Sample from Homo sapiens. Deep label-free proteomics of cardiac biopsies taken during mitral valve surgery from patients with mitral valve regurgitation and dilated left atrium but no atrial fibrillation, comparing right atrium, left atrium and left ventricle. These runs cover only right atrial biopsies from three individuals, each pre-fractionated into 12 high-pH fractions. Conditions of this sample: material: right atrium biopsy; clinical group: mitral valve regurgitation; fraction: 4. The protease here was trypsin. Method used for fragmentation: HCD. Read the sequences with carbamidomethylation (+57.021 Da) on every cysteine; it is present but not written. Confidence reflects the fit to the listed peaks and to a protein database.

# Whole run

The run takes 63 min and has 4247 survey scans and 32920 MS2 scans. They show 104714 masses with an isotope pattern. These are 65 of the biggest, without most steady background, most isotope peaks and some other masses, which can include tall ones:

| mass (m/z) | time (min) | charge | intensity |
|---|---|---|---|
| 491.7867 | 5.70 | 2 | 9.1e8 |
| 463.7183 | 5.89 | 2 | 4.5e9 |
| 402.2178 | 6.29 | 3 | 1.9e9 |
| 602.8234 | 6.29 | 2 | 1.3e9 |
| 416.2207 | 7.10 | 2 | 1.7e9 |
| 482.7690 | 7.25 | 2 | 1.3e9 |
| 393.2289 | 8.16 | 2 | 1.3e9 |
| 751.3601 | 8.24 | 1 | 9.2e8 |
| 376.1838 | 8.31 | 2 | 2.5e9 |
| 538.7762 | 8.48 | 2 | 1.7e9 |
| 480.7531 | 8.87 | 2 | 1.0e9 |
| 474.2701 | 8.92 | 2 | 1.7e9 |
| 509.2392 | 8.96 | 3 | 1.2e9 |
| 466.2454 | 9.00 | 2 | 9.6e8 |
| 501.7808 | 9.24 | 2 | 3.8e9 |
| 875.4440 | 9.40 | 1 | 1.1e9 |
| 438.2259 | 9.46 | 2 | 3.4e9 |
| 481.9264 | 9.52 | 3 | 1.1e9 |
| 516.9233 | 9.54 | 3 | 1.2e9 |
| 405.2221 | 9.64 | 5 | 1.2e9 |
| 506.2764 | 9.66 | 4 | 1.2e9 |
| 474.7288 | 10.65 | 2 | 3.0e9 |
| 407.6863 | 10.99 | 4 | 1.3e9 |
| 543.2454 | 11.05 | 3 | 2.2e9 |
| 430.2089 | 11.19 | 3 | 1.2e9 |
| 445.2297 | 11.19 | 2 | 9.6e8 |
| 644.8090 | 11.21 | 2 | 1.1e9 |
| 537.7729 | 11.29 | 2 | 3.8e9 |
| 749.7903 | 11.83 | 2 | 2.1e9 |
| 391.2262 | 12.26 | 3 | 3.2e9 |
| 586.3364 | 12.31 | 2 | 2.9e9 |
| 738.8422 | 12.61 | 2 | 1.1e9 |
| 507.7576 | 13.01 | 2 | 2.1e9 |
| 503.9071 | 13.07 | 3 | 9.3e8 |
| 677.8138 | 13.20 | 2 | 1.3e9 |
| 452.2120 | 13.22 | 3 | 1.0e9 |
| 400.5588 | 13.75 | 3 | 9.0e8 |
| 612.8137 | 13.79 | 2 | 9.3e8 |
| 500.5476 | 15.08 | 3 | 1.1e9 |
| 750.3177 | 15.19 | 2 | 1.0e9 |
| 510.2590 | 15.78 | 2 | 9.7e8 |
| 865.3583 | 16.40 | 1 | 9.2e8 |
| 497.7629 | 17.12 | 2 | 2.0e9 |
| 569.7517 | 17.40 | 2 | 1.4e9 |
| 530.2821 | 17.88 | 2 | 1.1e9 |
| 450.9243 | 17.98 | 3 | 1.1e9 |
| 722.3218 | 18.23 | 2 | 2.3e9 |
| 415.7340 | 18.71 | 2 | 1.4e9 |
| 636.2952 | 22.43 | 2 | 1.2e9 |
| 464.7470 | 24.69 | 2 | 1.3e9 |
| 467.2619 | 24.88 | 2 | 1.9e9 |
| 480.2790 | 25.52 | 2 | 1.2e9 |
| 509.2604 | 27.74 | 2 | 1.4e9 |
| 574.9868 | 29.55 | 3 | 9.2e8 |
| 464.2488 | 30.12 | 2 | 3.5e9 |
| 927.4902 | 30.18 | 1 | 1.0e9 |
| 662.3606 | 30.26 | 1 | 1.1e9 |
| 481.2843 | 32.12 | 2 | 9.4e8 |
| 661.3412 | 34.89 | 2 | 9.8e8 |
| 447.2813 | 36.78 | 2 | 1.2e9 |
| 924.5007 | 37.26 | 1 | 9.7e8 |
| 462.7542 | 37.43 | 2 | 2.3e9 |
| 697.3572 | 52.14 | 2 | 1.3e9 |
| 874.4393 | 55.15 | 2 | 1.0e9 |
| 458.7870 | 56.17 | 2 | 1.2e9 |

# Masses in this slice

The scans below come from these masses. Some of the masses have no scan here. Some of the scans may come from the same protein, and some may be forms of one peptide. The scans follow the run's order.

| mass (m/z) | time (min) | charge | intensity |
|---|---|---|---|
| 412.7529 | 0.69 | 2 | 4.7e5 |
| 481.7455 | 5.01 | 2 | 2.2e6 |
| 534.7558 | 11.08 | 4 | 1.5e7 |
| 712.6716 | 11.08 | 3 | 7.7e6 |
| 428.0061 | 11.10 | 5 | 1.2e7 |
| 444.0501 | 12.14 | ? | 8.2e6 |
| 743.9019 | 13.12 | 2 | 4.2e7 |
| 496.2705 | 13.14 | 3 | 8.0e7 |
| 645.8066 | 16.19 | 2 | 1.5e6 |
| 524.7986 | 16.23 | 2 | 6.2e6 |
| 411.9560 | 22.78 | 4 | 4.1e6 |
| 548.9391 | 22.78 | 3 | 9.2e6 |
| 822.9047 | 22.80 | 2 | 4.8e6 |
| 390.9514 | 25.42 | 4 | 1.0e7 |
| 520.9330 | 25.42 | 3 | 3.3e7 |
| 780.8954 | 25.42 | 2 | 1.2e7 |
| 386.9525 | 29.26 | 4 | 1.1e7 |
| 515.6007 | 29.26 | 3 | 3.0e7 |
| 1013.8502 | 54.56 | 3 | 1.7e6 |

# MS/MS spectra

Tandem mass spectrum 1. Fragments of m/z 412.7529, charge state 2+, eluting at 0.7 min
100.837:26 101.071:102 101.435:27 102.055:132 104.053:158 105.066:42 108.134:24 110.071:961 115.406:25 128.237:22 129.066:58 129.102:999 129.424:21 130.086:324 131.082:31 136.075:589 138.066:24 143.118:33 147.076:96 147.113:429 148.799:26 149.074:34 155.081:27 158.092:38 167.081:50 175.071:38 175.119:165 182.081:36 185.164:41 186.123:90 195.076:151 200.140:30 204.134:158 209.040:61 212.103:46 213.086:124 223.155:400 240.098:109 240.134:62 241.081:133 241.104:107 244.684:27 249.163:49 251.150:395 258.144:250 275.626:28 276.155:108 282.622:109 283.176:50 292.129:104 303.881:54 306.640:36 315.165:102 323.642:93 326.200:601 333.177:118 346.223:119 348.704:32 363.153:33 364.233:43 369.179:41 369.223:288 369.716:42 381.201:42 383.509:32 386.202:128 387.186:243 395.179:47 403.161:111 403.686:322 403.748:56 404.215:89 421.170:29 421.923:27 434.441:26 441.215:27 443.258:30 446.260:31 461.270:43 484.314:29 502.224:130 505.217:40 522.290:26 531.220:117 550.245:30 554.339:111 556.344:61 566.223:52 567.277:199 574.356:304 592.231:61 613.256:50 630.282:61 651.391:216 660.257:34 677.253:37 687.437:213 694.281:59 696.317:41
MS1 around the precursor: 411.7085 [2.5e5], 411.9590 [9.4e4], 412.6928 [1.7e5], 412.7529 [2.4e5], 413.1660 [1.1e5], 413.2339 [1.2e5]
Matched peaks:
147.113 y1
204.134 y2
333.177 y3
461.270 y4
574.356 y5
687.437 y6
251.150 b2
364.233 b3
129.102 y1-H2O
130.086 y1-NH3
186.123 y2-H2O
315.165 y3-H2O
443.258 y4-H2O
556.344 y5-H2O
346.223 b3-H2O
223.155 a2
403.748 parent-H2O 2+
484.314 LIKE internal
102.055 Imm-E
110.071 Imm-H
Match: HLIKEGK (confident, 99%)
From: Pentatricopeptide repeat-containing protein 1, mitochondrial (PTCD1, O75127)

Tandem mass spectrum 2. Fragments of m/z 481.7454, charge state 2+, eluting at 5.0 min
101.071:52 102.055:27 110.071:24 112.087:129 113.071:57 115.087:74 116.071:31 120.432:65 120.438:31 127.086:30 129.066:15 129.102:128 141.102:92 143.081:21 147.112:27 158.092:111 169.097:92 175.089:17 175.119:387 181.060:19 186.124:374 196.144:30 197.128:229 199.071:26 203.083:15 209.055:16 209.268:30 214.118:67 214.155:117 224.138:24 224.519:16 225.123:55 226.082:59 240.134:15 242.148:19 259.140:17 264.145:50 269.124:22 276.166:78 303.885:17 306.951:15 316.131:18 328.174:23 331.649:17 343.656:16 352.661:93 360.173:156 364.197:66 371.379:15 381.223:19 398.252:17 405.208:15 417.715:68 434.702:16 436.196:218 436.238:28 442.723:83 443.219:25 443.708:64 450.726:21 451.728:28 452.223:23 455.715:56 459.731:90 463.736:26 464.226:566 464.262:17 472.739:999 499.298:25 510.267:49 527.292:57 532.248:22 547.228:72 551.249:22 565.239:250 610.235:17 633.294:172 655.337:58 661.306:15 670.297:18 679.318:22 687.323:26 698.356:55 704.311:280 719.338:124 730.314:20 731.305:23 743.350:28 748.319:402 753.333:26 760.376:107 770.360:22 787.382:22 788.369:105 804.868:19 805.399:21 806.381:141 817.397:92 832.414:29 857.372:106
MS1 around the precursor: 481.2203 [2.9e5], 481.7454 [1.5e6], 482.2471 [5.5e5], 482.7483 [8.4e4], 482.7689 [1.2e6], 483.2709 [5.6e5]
Matched peaks:
175.119 y1
276.166 y2
436.196 y3
565.239 y4
417.715 y6 2+
242.148 b2
398.252 b3
527.292 b4
687.323 b5
788.369 b6
158.092 y1-NH3
259.140 y2-NH3
547.228 y4-H2O
704.311 y5-NH3
352.661 y5-NH3 2+
817.397 y6-NH3
224.138 b2-H2O
225.123 b2-NH3
381.223 b3-NH3
510.267 b4-NH3
670.297 b5-NH3
770.360 b6-H2O
101.071 a1
214.155 a2
499.298 a4
760.376 a6
472.739 parent-H2O 2+
102.055 Imm-E
112.087 Imm-R-NH3
Match: QLRECTR (confident, 99%)
From: Tumor necrosis factor receptor superfamily member 16 (NGFR, P08138)

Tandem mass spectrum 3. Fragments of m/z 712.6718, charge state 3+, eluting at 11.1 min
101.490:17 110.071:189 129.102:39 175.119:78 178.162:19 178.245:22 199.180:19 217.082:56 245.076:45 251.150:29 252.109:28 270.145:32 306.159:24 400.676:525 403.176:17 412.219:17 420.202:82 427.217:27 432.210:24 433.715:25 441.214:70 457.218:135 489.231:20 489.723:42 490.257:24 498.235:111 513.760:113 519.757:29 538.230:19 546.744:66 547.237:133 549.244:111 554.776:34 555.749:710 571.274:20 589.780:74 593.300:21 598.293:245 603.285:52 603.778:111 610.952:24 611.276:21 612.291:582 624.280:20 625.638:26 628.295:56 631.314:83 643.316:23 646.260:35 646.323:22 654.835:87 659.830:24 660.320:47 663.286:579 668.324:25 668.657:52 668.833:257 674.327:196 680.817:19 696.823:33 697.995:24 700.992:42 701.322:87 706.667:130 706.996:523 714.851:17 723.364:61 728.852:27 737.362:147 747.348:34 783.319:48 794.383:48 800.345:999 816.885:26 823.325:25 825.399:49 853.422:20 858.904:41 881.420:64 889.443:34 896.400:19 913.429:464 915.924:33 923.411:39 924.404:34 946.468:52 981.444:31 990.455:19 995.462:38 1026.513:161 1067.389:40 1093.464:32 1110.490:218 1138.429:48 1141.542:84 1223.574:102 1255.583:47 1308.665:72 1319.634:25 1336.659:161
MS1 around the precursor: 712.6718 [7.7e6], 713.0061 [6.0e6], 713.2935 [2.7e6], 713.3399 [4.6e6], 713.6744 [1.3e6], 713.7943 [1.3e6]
Matched peaks:
175.119 y1
306.159 y2
420.202 y3
549.244 y4
663.286 y5
800.345 y6
400.676 y6 2+
913.429 y7
457.218 y7 2+
1026.513 y8
513.760 y8 2+
1141.542 y9
571.274 y9 2+
1255.583 y10
628.295 y10 2+
696.823 y11 2+
747.348 y12 2+
825.399 y13 2+
889.443 y14 2+
593.300 y14 3+
946.468 y15 2+
631.314 y15 3+
674.327 y16 3+
245.076 b2
643.316 b5
881.420 b7
441.214 b7 2+
995.462 b8
498.235 b8 2+
1110.490 b9
555.749 b9 2+
1223.574 b10
612.291 b10 2+
1336.659 b11
668.833 b11 2+
737.362 b12 2+
794.383 b13 2+
858.904 b14 2+
915.924 b15 2+
981.444 b16 2+
403.176 y3-NH3
646.260 y5-NH3
783.319 y6-NH3
896.400 y7-NH3
816.885 y13-NH3 2+
432.210 b7-H2O 2+
489.231 b8-H2O 2+
489.723 b8-NH3 2+
1093.464 b9-NH3
546.744 b9-H2O 2+
547.237 b9-NH3 2+
603.285 b10-H2O 2+
603.778 b10-NH3 2+
1319.634 b11-NH3
659.830 b11-H2O 2+
660.320 b11-NH3 2+
728.852 b12-NH3 2+
217.082 a2
853.422 a7
1308.665 a11
706.667 parent-H2O 3+
706.996 parent-NH3 3+
251.150 IH internal
252.109 HN internal
110.071 Imm-H
Match: DENKRTHNDIIHNENMR (confident, 99%)
From: Ezrin (EZR, P15311)

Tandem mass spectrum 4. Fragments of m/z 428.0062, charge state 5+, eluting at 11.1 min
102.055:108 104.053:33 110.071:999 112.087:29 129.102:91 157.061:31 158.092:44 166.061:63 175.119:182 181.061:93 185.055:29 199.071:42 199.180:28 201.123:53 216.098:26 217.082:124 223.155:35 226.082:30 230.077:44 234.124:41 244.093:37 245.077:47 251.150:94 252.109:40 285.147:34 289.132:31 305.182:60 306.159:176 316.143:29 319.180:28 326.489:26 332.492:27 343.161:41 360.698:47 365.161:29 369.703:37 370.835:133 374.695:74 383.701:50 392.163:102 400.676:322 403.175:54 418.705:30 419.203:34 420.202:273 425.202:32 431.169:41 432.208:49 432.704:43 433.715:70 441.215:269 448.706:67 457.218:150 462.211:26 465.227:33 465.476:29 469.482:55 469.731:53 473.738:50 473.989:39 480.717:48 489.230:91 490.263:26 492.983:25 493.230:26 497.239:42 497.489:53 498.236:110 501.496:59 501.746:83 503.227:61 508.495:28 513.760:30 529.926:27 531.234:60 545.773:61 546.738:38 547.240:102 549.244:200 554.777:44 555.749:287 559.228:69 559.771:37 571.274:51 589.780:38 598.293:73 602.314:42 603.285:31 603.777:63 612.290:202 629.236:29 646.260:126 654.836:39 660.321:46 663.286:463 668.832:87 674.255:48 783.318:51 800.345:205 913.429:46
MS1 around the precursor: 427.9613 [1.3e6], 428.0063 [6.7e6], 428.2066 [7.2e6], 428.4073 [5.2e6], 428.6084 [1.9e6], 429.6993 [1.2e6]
Same neutral mass as scan 3, in a different charge state and at about the same time. Recurring here: scan 3's y4, y5, y6, y6 2+, y7, y7 2+, y8 2+ and y9 2+.
Matched peaks:
175.119 y1
306.159 y2
420.202 y3
549.244 y4
663.286 y5
800.345 y6
400.676 y6 2+
913.429 y7
457.218 y7 2+
513.760 y8 2+
571.274 y9 2+
419.203 y10 3+
245.077 b2
441.215 b7 2+
498.236 b8 2+
332.492 b8 3+
555.749 b9 2+
370.835 b9 3+
612.290 b10 2+
668.832 b11 2+
529.926 b13 3+
158.092 y1-NH3
289.132 y2-NH3
403.175 y3-NH3
531.234 y4-H2O
646.260 y5-NH3
783.318 y6-NH3
392.163 y6-NH3 2+
448.706 y7-NH3 2+
432.208 b7-H2O 2+
432.704 b7-NH3 2+
489.230 b8-H2O 2+
546.738 b9-H2O 2+
547.240 b9-NH3 2+
603.285 b10-H2O 2+
603.777 b10-NH3 2+
660.321 b11-NH3 2+
217.082 a2
216.098 EN-CO internal
223.155 IH-CO internal
226.082 EN-H2O internal
230.077 ND internal
244.093 EN internal
251.150 IH internal
252.109 HN internal
343.161 NDI internal
102.055 Imm-E
104.053 Imm-M
110.071 Imm-H
112.087 Imm-R-NH3
Match: DENKRTHNDIIHNENMR (confident, 99%)
From: Ezrin (EZR, P15311)

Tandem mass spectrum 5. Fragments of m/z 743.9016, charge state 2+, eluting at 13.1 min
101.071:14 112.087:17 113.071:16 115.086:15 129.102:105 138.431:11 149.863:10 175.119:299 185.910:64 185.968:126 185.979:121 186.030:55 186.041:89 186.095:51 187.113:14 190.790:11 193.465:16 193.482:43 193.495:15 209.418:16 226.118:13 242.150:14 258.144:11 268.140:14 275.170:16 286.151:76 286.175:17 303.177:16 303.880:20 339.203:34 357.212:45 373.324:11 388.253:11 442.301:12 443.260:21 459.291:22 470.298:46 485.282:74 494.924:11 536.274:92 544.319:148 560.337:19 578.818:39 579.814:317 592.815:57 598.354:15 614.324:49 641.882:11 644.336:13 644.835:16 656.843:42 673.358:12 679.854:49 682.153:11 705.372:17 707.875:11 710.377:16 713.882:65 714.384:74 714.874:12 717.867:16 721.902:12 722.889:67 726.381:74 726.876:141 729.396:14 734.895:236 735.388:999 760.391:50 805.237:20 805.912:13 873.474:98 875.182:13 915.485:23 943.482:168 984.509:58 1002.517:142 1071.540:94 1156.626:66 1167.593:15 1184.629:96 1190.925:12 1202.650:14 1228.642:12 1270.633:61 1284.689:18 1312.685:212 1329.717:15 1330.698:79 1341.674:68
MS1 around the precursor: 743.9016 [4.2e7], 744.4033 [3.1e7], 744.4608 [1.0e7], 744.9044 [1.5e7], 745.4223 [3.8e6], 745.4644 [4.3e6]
Matched peaks:
175.119 y1
303.177 y2
544.319 y4
673.358 y5
760.391 y6
873.474 y7
1002.517 y8
579.814 y9 2+
644.336 y10 2+
679.854 y11 2+
485.282 b4
614.324 b5
943.482 b8
1071.540 b9
536.274 b9 2+
1184.629 b10
592.815 b10 2+
1312.685 b11
656.843 b11 2+
286.151 y2-NH3
984.509 y8-H2O
1270.633 y10-NH3
1341.674 y11-NH3
710.377 b6-NH3
1167.593 b10-NH3
915.485 a8
1156.626 a10
1284.689 a11
734.895 parent-H2O 2+
735.388 parent-NH3 2+
242.150 QI internal
101.071 Imm-Q
112.087 Imm-R-NH3
644.835 y10 2+ iso1
Match: KAERELSEQIQR (confident, 99%)
From: Ezrin (EZR, P15311)

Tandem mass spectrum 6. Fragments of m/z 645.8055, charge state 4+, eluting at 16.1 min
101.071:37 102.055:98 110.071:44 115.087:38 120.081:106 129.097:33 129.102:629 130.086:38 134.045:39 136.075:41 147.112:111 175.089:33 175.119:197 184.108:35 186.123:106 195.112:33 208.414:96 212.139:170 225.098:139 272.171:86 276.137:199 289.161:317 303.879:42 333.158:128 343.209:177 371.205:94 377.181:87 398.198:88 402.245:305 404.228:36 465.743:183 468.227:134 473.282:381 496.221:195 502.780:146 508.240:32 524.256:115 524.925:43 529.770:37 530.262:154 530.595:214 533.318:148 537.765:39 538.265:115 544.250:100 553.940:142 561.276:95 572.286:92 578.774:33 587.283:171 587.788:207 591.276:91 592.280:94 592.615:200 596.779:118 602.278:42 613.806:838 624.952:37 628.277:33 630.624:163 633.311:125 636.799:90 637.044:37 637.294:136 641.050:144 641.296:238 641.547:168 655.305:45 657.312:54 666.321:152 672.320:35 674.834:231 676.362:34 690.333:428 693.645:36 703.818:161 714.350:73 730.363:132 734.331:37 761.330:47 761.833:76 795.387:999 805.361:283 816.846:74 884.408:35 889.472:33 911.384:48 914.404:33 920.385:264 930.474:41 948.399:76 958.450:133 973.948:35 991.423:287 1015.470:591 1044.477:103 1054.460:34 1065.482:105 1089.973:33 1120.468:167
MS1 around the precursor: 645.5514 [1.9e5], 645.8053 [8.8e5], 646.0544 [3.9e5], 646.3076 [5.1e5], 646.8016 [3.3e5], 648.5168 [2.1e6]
Matched peaks:
175.119 y1
289.161 y3
402.245 y4
473.282 y5
633.311 y6
690.333 y7
805.361 y8
920.385 y9
991.423 y10
496.221 y10 2+
1120.468 y11
703.818 y14 2+
761.330 y15 2+
911.384 y18 2+
533.318 b4
930.474 b8
465.743 b8 2+
529.770 b9 2+
587.283 b10 2+
666.321 b12 2+
730.363 b13 2+
530.262 b14 3+
553.940 b15 3+
592.280 b16 3+
630.624 b17 3+
973.948 b18 2+
816.846 y16-NH3 2+
371.205 b6-NH3 2+
578.774 b10-NH3 2+
657.312 b12-H2O 2+
641.050 parent-H2O 4+
641.296 parent-NH3 4+
101.071 Imm-Q
102.055 Imm-E
120.081 Imm-F
530.595 b14 3+ iso1
587.788 b10 2+ iso1
592.615 b16 3+ iso1
641.547 parent-NH3 4+ iso1
761.833 y15 2+ iso1
Match: FRTKPQGDQDTGKEADDGCALGGR picked at isotope +1 (confident, 99%)
From: Pentatricopeptide repeat-containing protein 1, mitochondrial (PTCD1, O75127)

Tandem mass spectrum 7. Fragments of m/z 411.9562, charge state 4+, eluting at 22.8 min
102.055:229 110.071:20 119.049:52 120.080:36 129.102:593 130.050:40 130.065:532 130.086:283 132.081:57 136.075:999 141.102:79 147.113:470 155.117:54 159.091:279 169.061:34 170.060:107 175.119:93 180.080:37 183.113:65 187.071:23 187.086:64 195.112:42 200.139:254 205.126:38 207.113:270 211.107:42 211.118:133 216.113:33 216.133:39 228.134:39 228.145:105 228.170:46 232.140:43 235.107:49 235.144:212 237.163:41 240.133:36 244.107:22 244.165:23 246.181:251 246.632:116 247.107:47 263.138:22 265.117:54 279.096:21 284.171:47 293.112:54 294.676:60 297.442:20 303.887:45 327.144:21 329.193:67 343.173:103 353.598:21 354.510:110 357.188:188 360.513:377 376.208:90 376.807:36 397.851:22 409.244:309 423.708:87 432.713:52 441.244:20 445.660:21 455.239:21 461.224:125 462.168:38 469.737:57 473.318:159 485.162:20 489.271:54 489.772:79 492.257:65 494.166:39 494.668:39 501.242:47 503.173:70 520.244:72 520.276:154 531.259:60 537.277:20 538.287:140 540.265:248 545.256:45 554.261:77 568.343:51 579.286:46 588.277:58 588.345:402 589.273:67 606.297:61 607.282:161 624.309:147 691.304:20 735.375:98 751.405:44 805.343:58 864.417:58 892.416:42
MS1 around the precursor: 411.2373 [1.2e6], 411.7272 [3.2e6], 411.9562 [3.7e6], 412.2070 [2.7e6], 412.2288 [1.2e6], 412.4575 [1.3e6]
Matched peaks:
147.113 y1
246.181 y2
409.244 y3
205.126 y3 2+
538.287 y4
228.145 b2
357.188 b3
607.282 b5
735.375 b6
864.417 b7
432.713 b7 2+
461.224 b8 2+
554.261 b9 2+
129.102 y1-H2O
130.086 y1-NH3
228.170 y2-H2O
520.276 y4-H2O
892.416 y7-H2O
211.118 b2-NH3
589.273 b5-H2O
423.708 b7-H2O 2+
545.256 b9-H2O 2+
691.304 b11-H2O 2+
329.193 a3
579.286 a5
501.242 KEGW internal
102.055 Imm-E
136.075 Imm-Y
159.091 Imm-W
Match: AREYSKEGWEYVK (confident, 99%)
From: MICOS complex subunit MIC13 (MICOS13, Q5XKP0)

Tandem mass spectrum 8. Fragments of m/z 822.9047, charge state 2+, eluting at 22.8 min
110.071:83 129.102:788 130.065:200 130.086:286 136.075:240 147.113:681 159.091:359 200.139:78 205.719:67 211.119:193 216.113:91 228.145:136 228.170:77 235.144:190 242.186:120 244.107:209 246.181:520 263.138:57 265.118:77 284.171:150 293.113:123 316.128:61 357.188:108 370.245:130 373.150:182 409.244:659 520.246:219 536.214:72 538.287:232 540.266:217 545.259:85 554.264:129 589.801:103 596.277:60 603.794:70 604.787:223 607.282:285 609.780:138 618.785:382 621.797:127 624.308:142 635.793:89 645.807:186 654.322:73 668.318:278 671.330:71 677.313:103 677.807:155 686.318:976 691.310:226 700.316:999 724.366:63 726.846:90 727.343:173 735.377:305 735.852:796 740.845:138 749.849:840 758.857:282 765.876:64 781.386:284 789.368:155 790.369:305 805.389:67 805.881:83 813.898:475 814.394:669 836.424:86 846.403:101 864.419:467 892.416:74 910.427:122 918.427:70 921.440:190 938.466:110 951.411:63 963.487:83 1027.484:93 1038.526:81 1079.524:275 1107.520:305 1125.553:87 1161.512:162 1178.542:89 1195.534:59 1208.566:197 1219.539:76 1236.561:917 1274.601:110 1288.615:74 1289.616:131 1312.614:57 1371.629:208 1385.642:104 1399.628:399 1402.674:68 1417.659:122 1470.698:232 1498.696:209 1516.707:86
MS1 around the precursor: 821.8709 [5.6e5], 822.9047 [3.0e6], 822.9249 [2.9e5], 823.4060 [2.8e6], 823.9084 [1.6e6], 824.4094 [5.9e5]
Same neutral mass as scan 7, at another charge and at about the same time. The peaks in common include scan 7's b5, b6, b7, b9 2+, y1, y2, y3 and y4.
Matched peaks:
147.113 y1
246.181 y2
409.244 y3
538.287 y4
724.366 y5
781.386 y6
910.427 y7
1038.526 y8
1125.553 y9
1288.615 y10
1417.659 y11
228.145 b2
357.188 b3
520.246 b4
607.282 b5
735.377 b6
864.419 b7
921.440 b8
1107.520 b9
554.264 b9 2+
1236.561 b10
618.785 b10 2+
1399.628 b11
700.316 b11 2+
1498.696 b12
749.849 b12 2+
129.102 y1-H2O
130.086 y1-NH3
228.170 y2-H2O
892.416 y7-H2O
211.119 b2-NH3
846.403 b7-H2O
545.259 b9-H2O 2+
1219.539 b10-NH3
609.780 b10-H2O 2+
691.310 b11-H2O 2+
740.845 b12-H2O 2+
836.424 a7
1079.524 a9
1208.566 a10
1371.629 a11
1470.698 a12
813.898 parent-H2O 2+
814.394 parent-NH3 2+
216.113 GW-CO internal
235.144 YV-CO internal
244.107 GW internal
263.138 YV internal
265.118 EY-CO internal
293.113 EY internal
316.128 WE internal
373.150 EGW internal
536.214 GWEY internal
136.075 Imm-Y
159.091 Imm-W
Match: AREYSKEGWEYVK (confident, 99%)
From: MICOS complex subunit MIC13 (MICOS13, Q5XKP0)

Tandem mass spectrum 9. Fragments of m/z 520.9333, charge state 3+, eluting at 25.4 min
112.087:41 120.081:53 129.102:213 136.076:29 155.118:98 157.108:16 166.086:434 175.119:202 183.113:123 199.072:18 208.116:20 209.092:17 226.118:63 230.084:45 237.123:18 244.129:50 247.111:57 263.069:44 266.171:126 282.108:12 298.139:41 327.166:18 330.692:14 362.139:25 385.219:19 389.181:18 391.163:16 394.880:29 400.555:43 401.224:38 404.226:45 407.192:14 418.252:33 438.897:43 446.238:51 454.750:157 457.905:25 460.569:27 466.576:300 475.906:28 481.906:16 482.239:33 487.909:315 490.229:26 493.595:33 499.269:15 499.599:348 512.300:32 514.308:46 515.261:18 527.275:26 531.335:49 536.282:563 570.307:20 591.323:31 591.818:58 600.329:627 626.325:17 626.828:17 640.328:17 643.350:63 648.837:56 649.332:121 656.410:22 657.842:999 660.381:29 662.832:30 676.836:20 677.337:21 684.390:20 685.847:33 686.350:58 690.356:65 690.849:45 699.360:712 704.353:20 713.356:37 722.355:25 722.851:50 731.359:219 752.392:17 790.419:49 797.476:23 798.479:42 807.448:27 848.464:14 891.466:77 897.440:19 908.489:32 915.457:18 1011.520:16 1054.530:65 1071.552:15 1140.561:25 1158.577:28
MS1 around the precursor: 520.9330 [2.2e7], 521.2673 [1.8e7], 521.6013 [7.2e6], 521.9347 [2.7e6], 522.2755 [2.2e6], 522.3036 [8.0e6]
Matched peaks:
175.119 y1
418.252 y3
531.335 y4
266.171 y4 2+
660.381 y5
330.692 y5 2+
807.448 y6
404.226 y6 2+
908.489 y7
454.750 y7 2+
1071.552 y8
536.282 y8 2+
600.329 y9 2+
400.555 y9 3+
657.842 y10 2+
438.897 y10 3+
731.359 y11 2+
487.909 y11 3+
247.111 b2
362.139 b3
490.229 b4
157.108 y1-H2O
401.224 y3-NH3
514.308 y4-NH3
643.350 y5-NH3
790.419 y6-NH3
891.466 y7-NH3
446.238 y7-NH3 2+
1054.530 y8-NH3
527.275 y8-H2O 2+
591.323 y9-H2O 2+
591.818 y9-NH3 2+
648.837 y10-H2O 2+
649.332 y10-NH3 2+
699.360 y11-CH4SO 2+
722.355 y11-H2O 2+
722.851 y11-NH3 2+
183.113 b2-CH4SO
298.139 b3-CH4SO
499.599 parent-CH4SO 3+
515.261 parent-NH3 3+
244.129 DK internal
263.069 M[Oxidation]D internal
391.163 M[Oxidation]DK internal
407.192 DKY internal
112.087 Imm-R-NH3
120.081 Imm-F
136.076 Imm-Y
Match: VM[Oxidation]DKYTFELSRR (confident, 99%)
From: Vitamin D-binding protein (GC, P02774)

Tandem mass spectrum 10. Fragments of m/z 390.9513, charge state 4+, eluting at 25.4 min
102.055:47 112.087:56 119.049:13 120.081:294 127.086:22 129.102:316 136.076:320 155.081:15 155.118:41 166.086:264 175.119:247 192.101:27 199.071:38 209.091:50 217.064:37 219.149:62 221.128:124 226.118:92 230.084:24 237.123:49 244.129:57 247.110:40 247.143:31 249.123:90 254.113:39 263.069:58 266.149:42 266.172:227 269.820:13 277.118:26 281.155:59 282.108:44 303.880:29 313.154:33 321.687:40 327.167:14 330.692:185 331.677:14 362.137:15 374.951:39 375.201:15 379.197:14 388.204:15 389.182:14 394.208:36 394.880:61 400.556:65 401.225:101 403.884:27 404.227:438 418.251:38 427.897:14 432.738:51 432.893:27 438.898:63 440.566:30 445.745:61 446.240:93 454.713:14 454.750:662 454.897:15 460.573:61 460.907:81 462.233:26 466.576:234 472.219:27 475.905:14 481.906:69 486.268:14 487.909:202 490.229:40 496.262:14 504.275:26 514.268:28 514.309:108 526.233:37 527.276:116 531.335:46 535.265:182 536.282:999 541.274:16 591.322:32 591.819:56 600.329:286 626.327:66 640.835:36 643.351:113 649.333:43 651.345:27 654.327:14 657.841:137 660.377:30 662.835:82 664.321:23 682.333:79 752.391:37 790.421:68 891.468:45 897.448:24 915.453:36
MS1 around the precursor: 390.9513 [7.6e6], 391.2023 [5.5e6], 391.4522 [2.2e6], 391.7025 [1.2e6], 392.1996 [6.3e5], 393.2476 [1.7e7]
Same neutral mass as scan 9, at another charge and at about the same time. Recurring here: scan 9's y6 2+, y7 2+, y8 2+, y9 2+, y9 3+, y10 2+, y10 3+ and y11 3+.
Matched peaks:
175.119 y1
418.251 y3
531.335 y4
266.172 y4 2+
660.377 y5
330.692 y5 2+
404.227 y6 2+
269.820 y6 3+
454.750 y7 2+
536.282 y8 2+
600.329 y9 2+
400.556 y9 3+
657.841 y10 2+
438.898 y10 3+
487.909 y11 3+
247.110 b2
362.137 b3
490.229 b4
401.225 y3-NH3
514.309 y4-NH3
643.351 y5-NH3
321.687 y5-H2O 2+
790.421 y6-NH3
891.468 y7-NH3
445.745 y7-H2O 2+
446.240 y7-NH3 2+
527.276 y8-H2O 2+
591.322 y9-H2O 2+
591.819 y9-NH3 2+
649.333 y10-NH3 2+
472.219 b4-H2O
374.951 parent-CH4SO 4+
221.128 TF-CO internal
244.129 DK internal
249.123 TF internal
263.069 M[Oxidation]D internal
277.118 FE internal
486.268 ELSR internal
102.055 Imm-E
112.087 Imm-R-NH3
120.081 Imm-F
136.076 Imm-Y
375.201 parent-CH4SO 4+ iso1
Match: VM[Oxidation]DKYTFELSRR (confident, 99%)
From: Vitamin D-binding protein (GC, P02774)

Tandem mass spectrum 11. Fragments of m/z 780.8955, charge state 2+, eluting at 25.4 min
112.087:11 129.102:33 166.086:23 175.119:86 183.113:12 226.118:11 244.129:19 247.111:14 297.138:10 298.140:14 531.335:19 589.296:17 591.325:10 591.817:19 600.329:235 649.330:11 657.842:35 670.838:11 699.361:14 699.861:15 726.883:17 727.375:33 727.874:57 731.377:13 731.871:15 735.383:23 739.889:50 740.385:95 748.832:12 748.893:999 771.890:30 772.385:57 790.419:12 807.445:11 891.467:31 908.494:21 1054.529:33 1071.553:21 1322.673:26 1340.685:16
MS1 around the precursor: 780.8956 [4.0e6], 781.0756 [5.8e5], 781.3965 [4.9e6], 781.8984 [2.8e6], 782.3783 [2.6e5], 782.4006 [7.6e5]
Same neutral mass as scan 10, in a different charge state and at about the same time. The peaks in common include that scan's b2, y1, y4, y9 2+ and y10 2+.
Matched peaks:
175.119 y1
531.335 y4
807.445 y6
908.494 y7
1071.553 y8
600.329 y9 2+
657.842 y10 2+
247.111 b2
790.419 y6-NH3
891.467 y7-NH3
1054.529 y8-NH3
591.325 y9-H2O 2+
591.817 y9-NH3 2+
649.330 y10-NH3 2+
183.113 b2-CH4SO
298.140 b3-CH4SO
589.296 b5-CH4SO
1322.673 b11-CH4SO
748.893 parent-CH4SO 2+
771.890 parent-H2O 2+
772.385 parent-NH3 2+
112.087 Imm-R-NH3
Match: VM[Oxidation]DKYTFELSRR (confident, 99%)
From: Vitamin D-binding protein (GC, P02774)

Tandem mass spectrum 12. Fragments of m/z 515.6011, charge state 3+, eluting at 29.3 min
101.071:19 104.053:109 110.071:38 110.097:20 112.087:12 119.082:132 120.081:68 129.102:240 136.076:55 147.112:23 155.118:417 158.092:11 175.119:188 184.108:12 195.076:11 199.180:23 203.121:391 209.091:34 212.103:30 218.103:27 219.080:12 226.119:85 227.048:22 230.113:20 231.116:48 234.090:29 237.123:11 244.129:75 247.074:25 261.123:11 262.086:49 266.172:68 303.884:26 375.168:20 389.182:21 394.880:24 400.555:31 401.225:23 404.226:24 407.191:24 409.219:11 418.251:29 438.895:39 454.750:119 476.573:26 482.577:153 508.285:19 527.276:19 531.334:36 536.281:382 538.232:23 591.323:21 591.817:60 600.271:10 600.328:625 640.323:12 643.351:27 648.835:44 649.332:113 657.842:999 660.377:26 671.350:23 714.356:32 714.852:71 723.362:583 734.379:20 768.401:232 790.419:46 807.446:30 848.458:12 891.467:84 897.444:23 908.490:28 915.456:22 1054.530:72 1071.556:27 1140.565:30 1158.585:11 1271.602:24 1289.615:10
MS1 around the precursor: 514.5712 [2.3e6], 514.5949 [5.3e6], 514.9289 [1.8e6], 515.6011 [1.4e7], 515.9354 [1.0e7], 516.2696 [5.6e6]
Relative to scan 10, this peptide measures about 15.99 Da lighter. The peaks in common include scan 10's y5, y6 2+, y7 2+, y8 2+, y9 2+, y9 3+, y10 2+ and y10 3+. Shifted by that mass, divided by the ion's charge: that scan's b2 to 231.116, y11 3+ to 482.577.
Matched peaks:
175.119 y1
418.251 y3
531.334 y4
266.172 y4 2+
660.377 y5
807.446 y6
404.226 y6 2+
908.490 y7
454.750 y7 2+
1071.556 y8
536.281 y8 2+
600.328 y9 2+
400.555 y9 3+
657.842 y10 2+
438.895 y10 3+
723.362 y11 2+
482.577 y11 3+
231.116 b2
158.092 y1-NH3
401.225 y3-NH3
643.351 y5-NH3
790.419 y6-NH3
891.467 y7-NH3
1054.530 y8-NH3
527.276 y8-H2O 2+
591.323 y9-H2O 2+
591.817 y9-NH3 2+
648.835 y10-H2O 2+
649.332 y10-NH3 2+
714.356 y11-H2O 2+
714.852 y11-NH3 2+
203.121 a2
219.080 MD-CO internal
244.129 DK internal
247.074 MD internal
375.168 MDK internal
407.191 DKY internal
538.232 MDKY internal
104.053 Imm-M
112.087 Imm-R-NH3
120.081 Imm-F
136.076 Imm-Y
Match: VMDKYTFELSRR (confident, 99%)
From: Vitamin D-binding protein (GC, P02774)

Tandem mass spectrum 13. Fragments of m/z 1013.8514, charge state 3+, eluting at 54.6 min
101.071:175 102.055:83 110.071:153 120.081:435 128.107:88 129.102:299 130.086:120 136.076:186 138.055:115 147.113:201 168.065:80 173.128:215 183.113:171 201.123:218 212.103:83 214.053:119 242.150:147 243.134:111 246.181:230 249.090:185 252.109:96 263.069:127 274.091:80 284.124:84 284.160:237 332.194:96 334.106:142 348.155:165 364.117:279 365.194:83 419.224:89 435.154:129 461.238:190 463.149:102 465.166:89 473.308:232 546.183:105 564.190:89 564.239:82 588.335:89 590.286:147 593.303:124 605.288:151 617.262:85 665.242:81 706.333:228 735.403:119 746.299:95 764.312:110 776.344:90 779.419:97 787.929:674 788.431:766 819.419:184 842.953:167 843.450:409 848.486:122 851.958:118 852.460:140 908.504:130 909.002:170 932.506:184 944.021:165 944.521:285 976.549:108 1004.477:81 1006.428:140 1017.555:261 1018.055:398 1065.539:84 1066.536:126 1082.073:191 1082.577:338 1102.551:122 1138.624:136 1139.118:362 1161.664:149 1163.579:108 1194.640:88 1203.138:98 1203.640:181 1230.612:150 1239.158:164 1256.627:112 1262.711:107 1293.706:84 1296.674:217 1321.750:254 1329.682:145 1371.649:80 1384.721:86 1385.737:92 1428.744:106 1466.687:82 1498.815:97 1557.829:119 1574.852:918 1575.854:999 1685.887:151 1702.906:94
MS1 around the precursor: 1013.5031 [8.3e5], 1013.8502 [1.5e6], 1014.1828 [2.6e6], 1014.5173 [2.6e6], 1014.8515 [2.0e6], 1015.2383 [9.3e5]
Matched peaks:
147.113 y1
246.181 y2
173.128 y3 2+
473.308 y4
588.335 y5
735.403 y6
848.486 y7
976.549 y8
1161.664 y10
1262.711 y11
1574.852 y14
787.929 y14 2+
1702.906 y15
851.958 y15 2+
908.504 y16 2+
944.021 y17 2+
1017.555 y18 2+
1082.073 y19 2+
1138.624 y20 2+
1203.138 y21 2+
201.123 b2
564.239 b5
764.312 b7
129.102 y1-H2O
130.086 y1-NH3
1557.829 y14-NH3
779.419 y14-NH3 2+
1685.887 y15-NH3
842.953 y15-H2O 2+
843.450 y15-NH3 2+
183.113 b2-H2O
284.160 b3-H2O
617.262 b6-H2O
746.299 b7-H2O
332.194 FAI internal
334.106 M[Oxidation]DA internal
348.155 EFA internal
364.117 TM[Oxidation]D internal
435.154 TM[Oxidation]DA internal
461.238 LEFA internal
463.149 M[Oxidation]DAE internal
465.166 TTM[Oxidation]D internal
101.071 Imm-Q
102.055 Imm-E
120.081 Imm-F
788.431 y14 2+ iso1
852.460 y15 2+ iso1
909.002 y16 2+ iso1
944.521 y17 2+ iso1
1018.055 y18 2+ iso1
1082.577 y19 2+ iso1
1139.118 y20 2+ iso1
1203.640 y21 2+ iso1
1575.854 y14 iso1
Match: VTTM[Oxidation]DAELEFAIQPNTTGKQLFDQVVK (confident, 99%)
From: Ezrin (EZR, P15311) (or a close relative)

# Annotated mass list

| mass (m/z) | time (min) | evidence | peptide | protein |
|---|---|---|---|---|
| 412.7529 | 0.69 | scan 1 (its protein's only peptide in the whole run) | HLIKEGK | PTCD1 (rests on one peptide) |
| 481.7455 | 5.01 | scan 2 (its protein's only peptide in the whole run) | QLRECTR | NGFR (rests on one peptide) |
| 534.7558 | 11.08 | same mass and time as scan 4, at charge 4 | DENKRTHNDIIHNENMR | EZR |
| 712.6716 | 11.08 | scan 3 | DENKRTHNDIIHNENMR | EZR |
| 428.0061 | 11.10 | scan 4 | DENKRTHNDIIHNENMR | EZR |
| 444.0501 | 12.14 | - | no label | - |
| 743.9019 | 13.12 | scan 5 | KAERELSEQIQR | EZR |
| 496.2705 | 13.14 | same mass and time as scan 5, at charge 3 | KAERELSEQIQR | EZR |
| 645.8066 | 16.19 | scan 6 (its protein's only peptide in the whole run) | FRTKPQGDQDTGKEADDGCALGGR picked at isotope +1 | PTCD1 (rests on one peptide) |
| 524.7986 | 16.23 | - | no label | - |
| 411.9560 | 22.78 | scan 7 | AREYSKEGWEYVK | MICOS13 |
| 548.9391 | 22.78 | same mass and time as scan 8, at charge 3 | AREYSKEGWEYVK | MICOS13 |
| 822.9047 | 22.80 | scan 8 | AREYSKEGWEYVK | MICOS13 |
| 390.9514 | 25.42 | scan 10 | VM[Oxidation]DKYTFELSRR | GC |
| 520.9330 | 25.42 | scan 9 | VM[Oxidation]DKYTFELSRR | GC |
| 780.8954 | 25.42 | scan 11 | VM[Oxidation]DKYTFELSRR | GC |
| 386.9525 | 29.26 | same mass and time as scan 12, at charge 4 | VMDKYTFELSRR | GC |
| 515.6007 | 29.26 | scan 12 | VMDKYTFELSRR | GC |
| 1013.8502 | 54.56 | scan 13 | VTTM[Oxidation]DAELEFAIQPNTTGKQLFDQVVK | EZR (or a close relative) |

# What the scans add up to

- Scans 1 and 6: 2 peptides of Pentatricopeptide repeat-containing protein 1, mitochondrial (PTCD1, O75127). These scans cover residues 145-151 and 677-700 of its 700 residues.
- Scans 3, 4, 5 and 13: 3 peptides of Ezrin (EZR, P15311). These scans cover residues 9-35, 360-371 and 543-559 of its 586 residues. 1 of the peptides could also come from a close relative.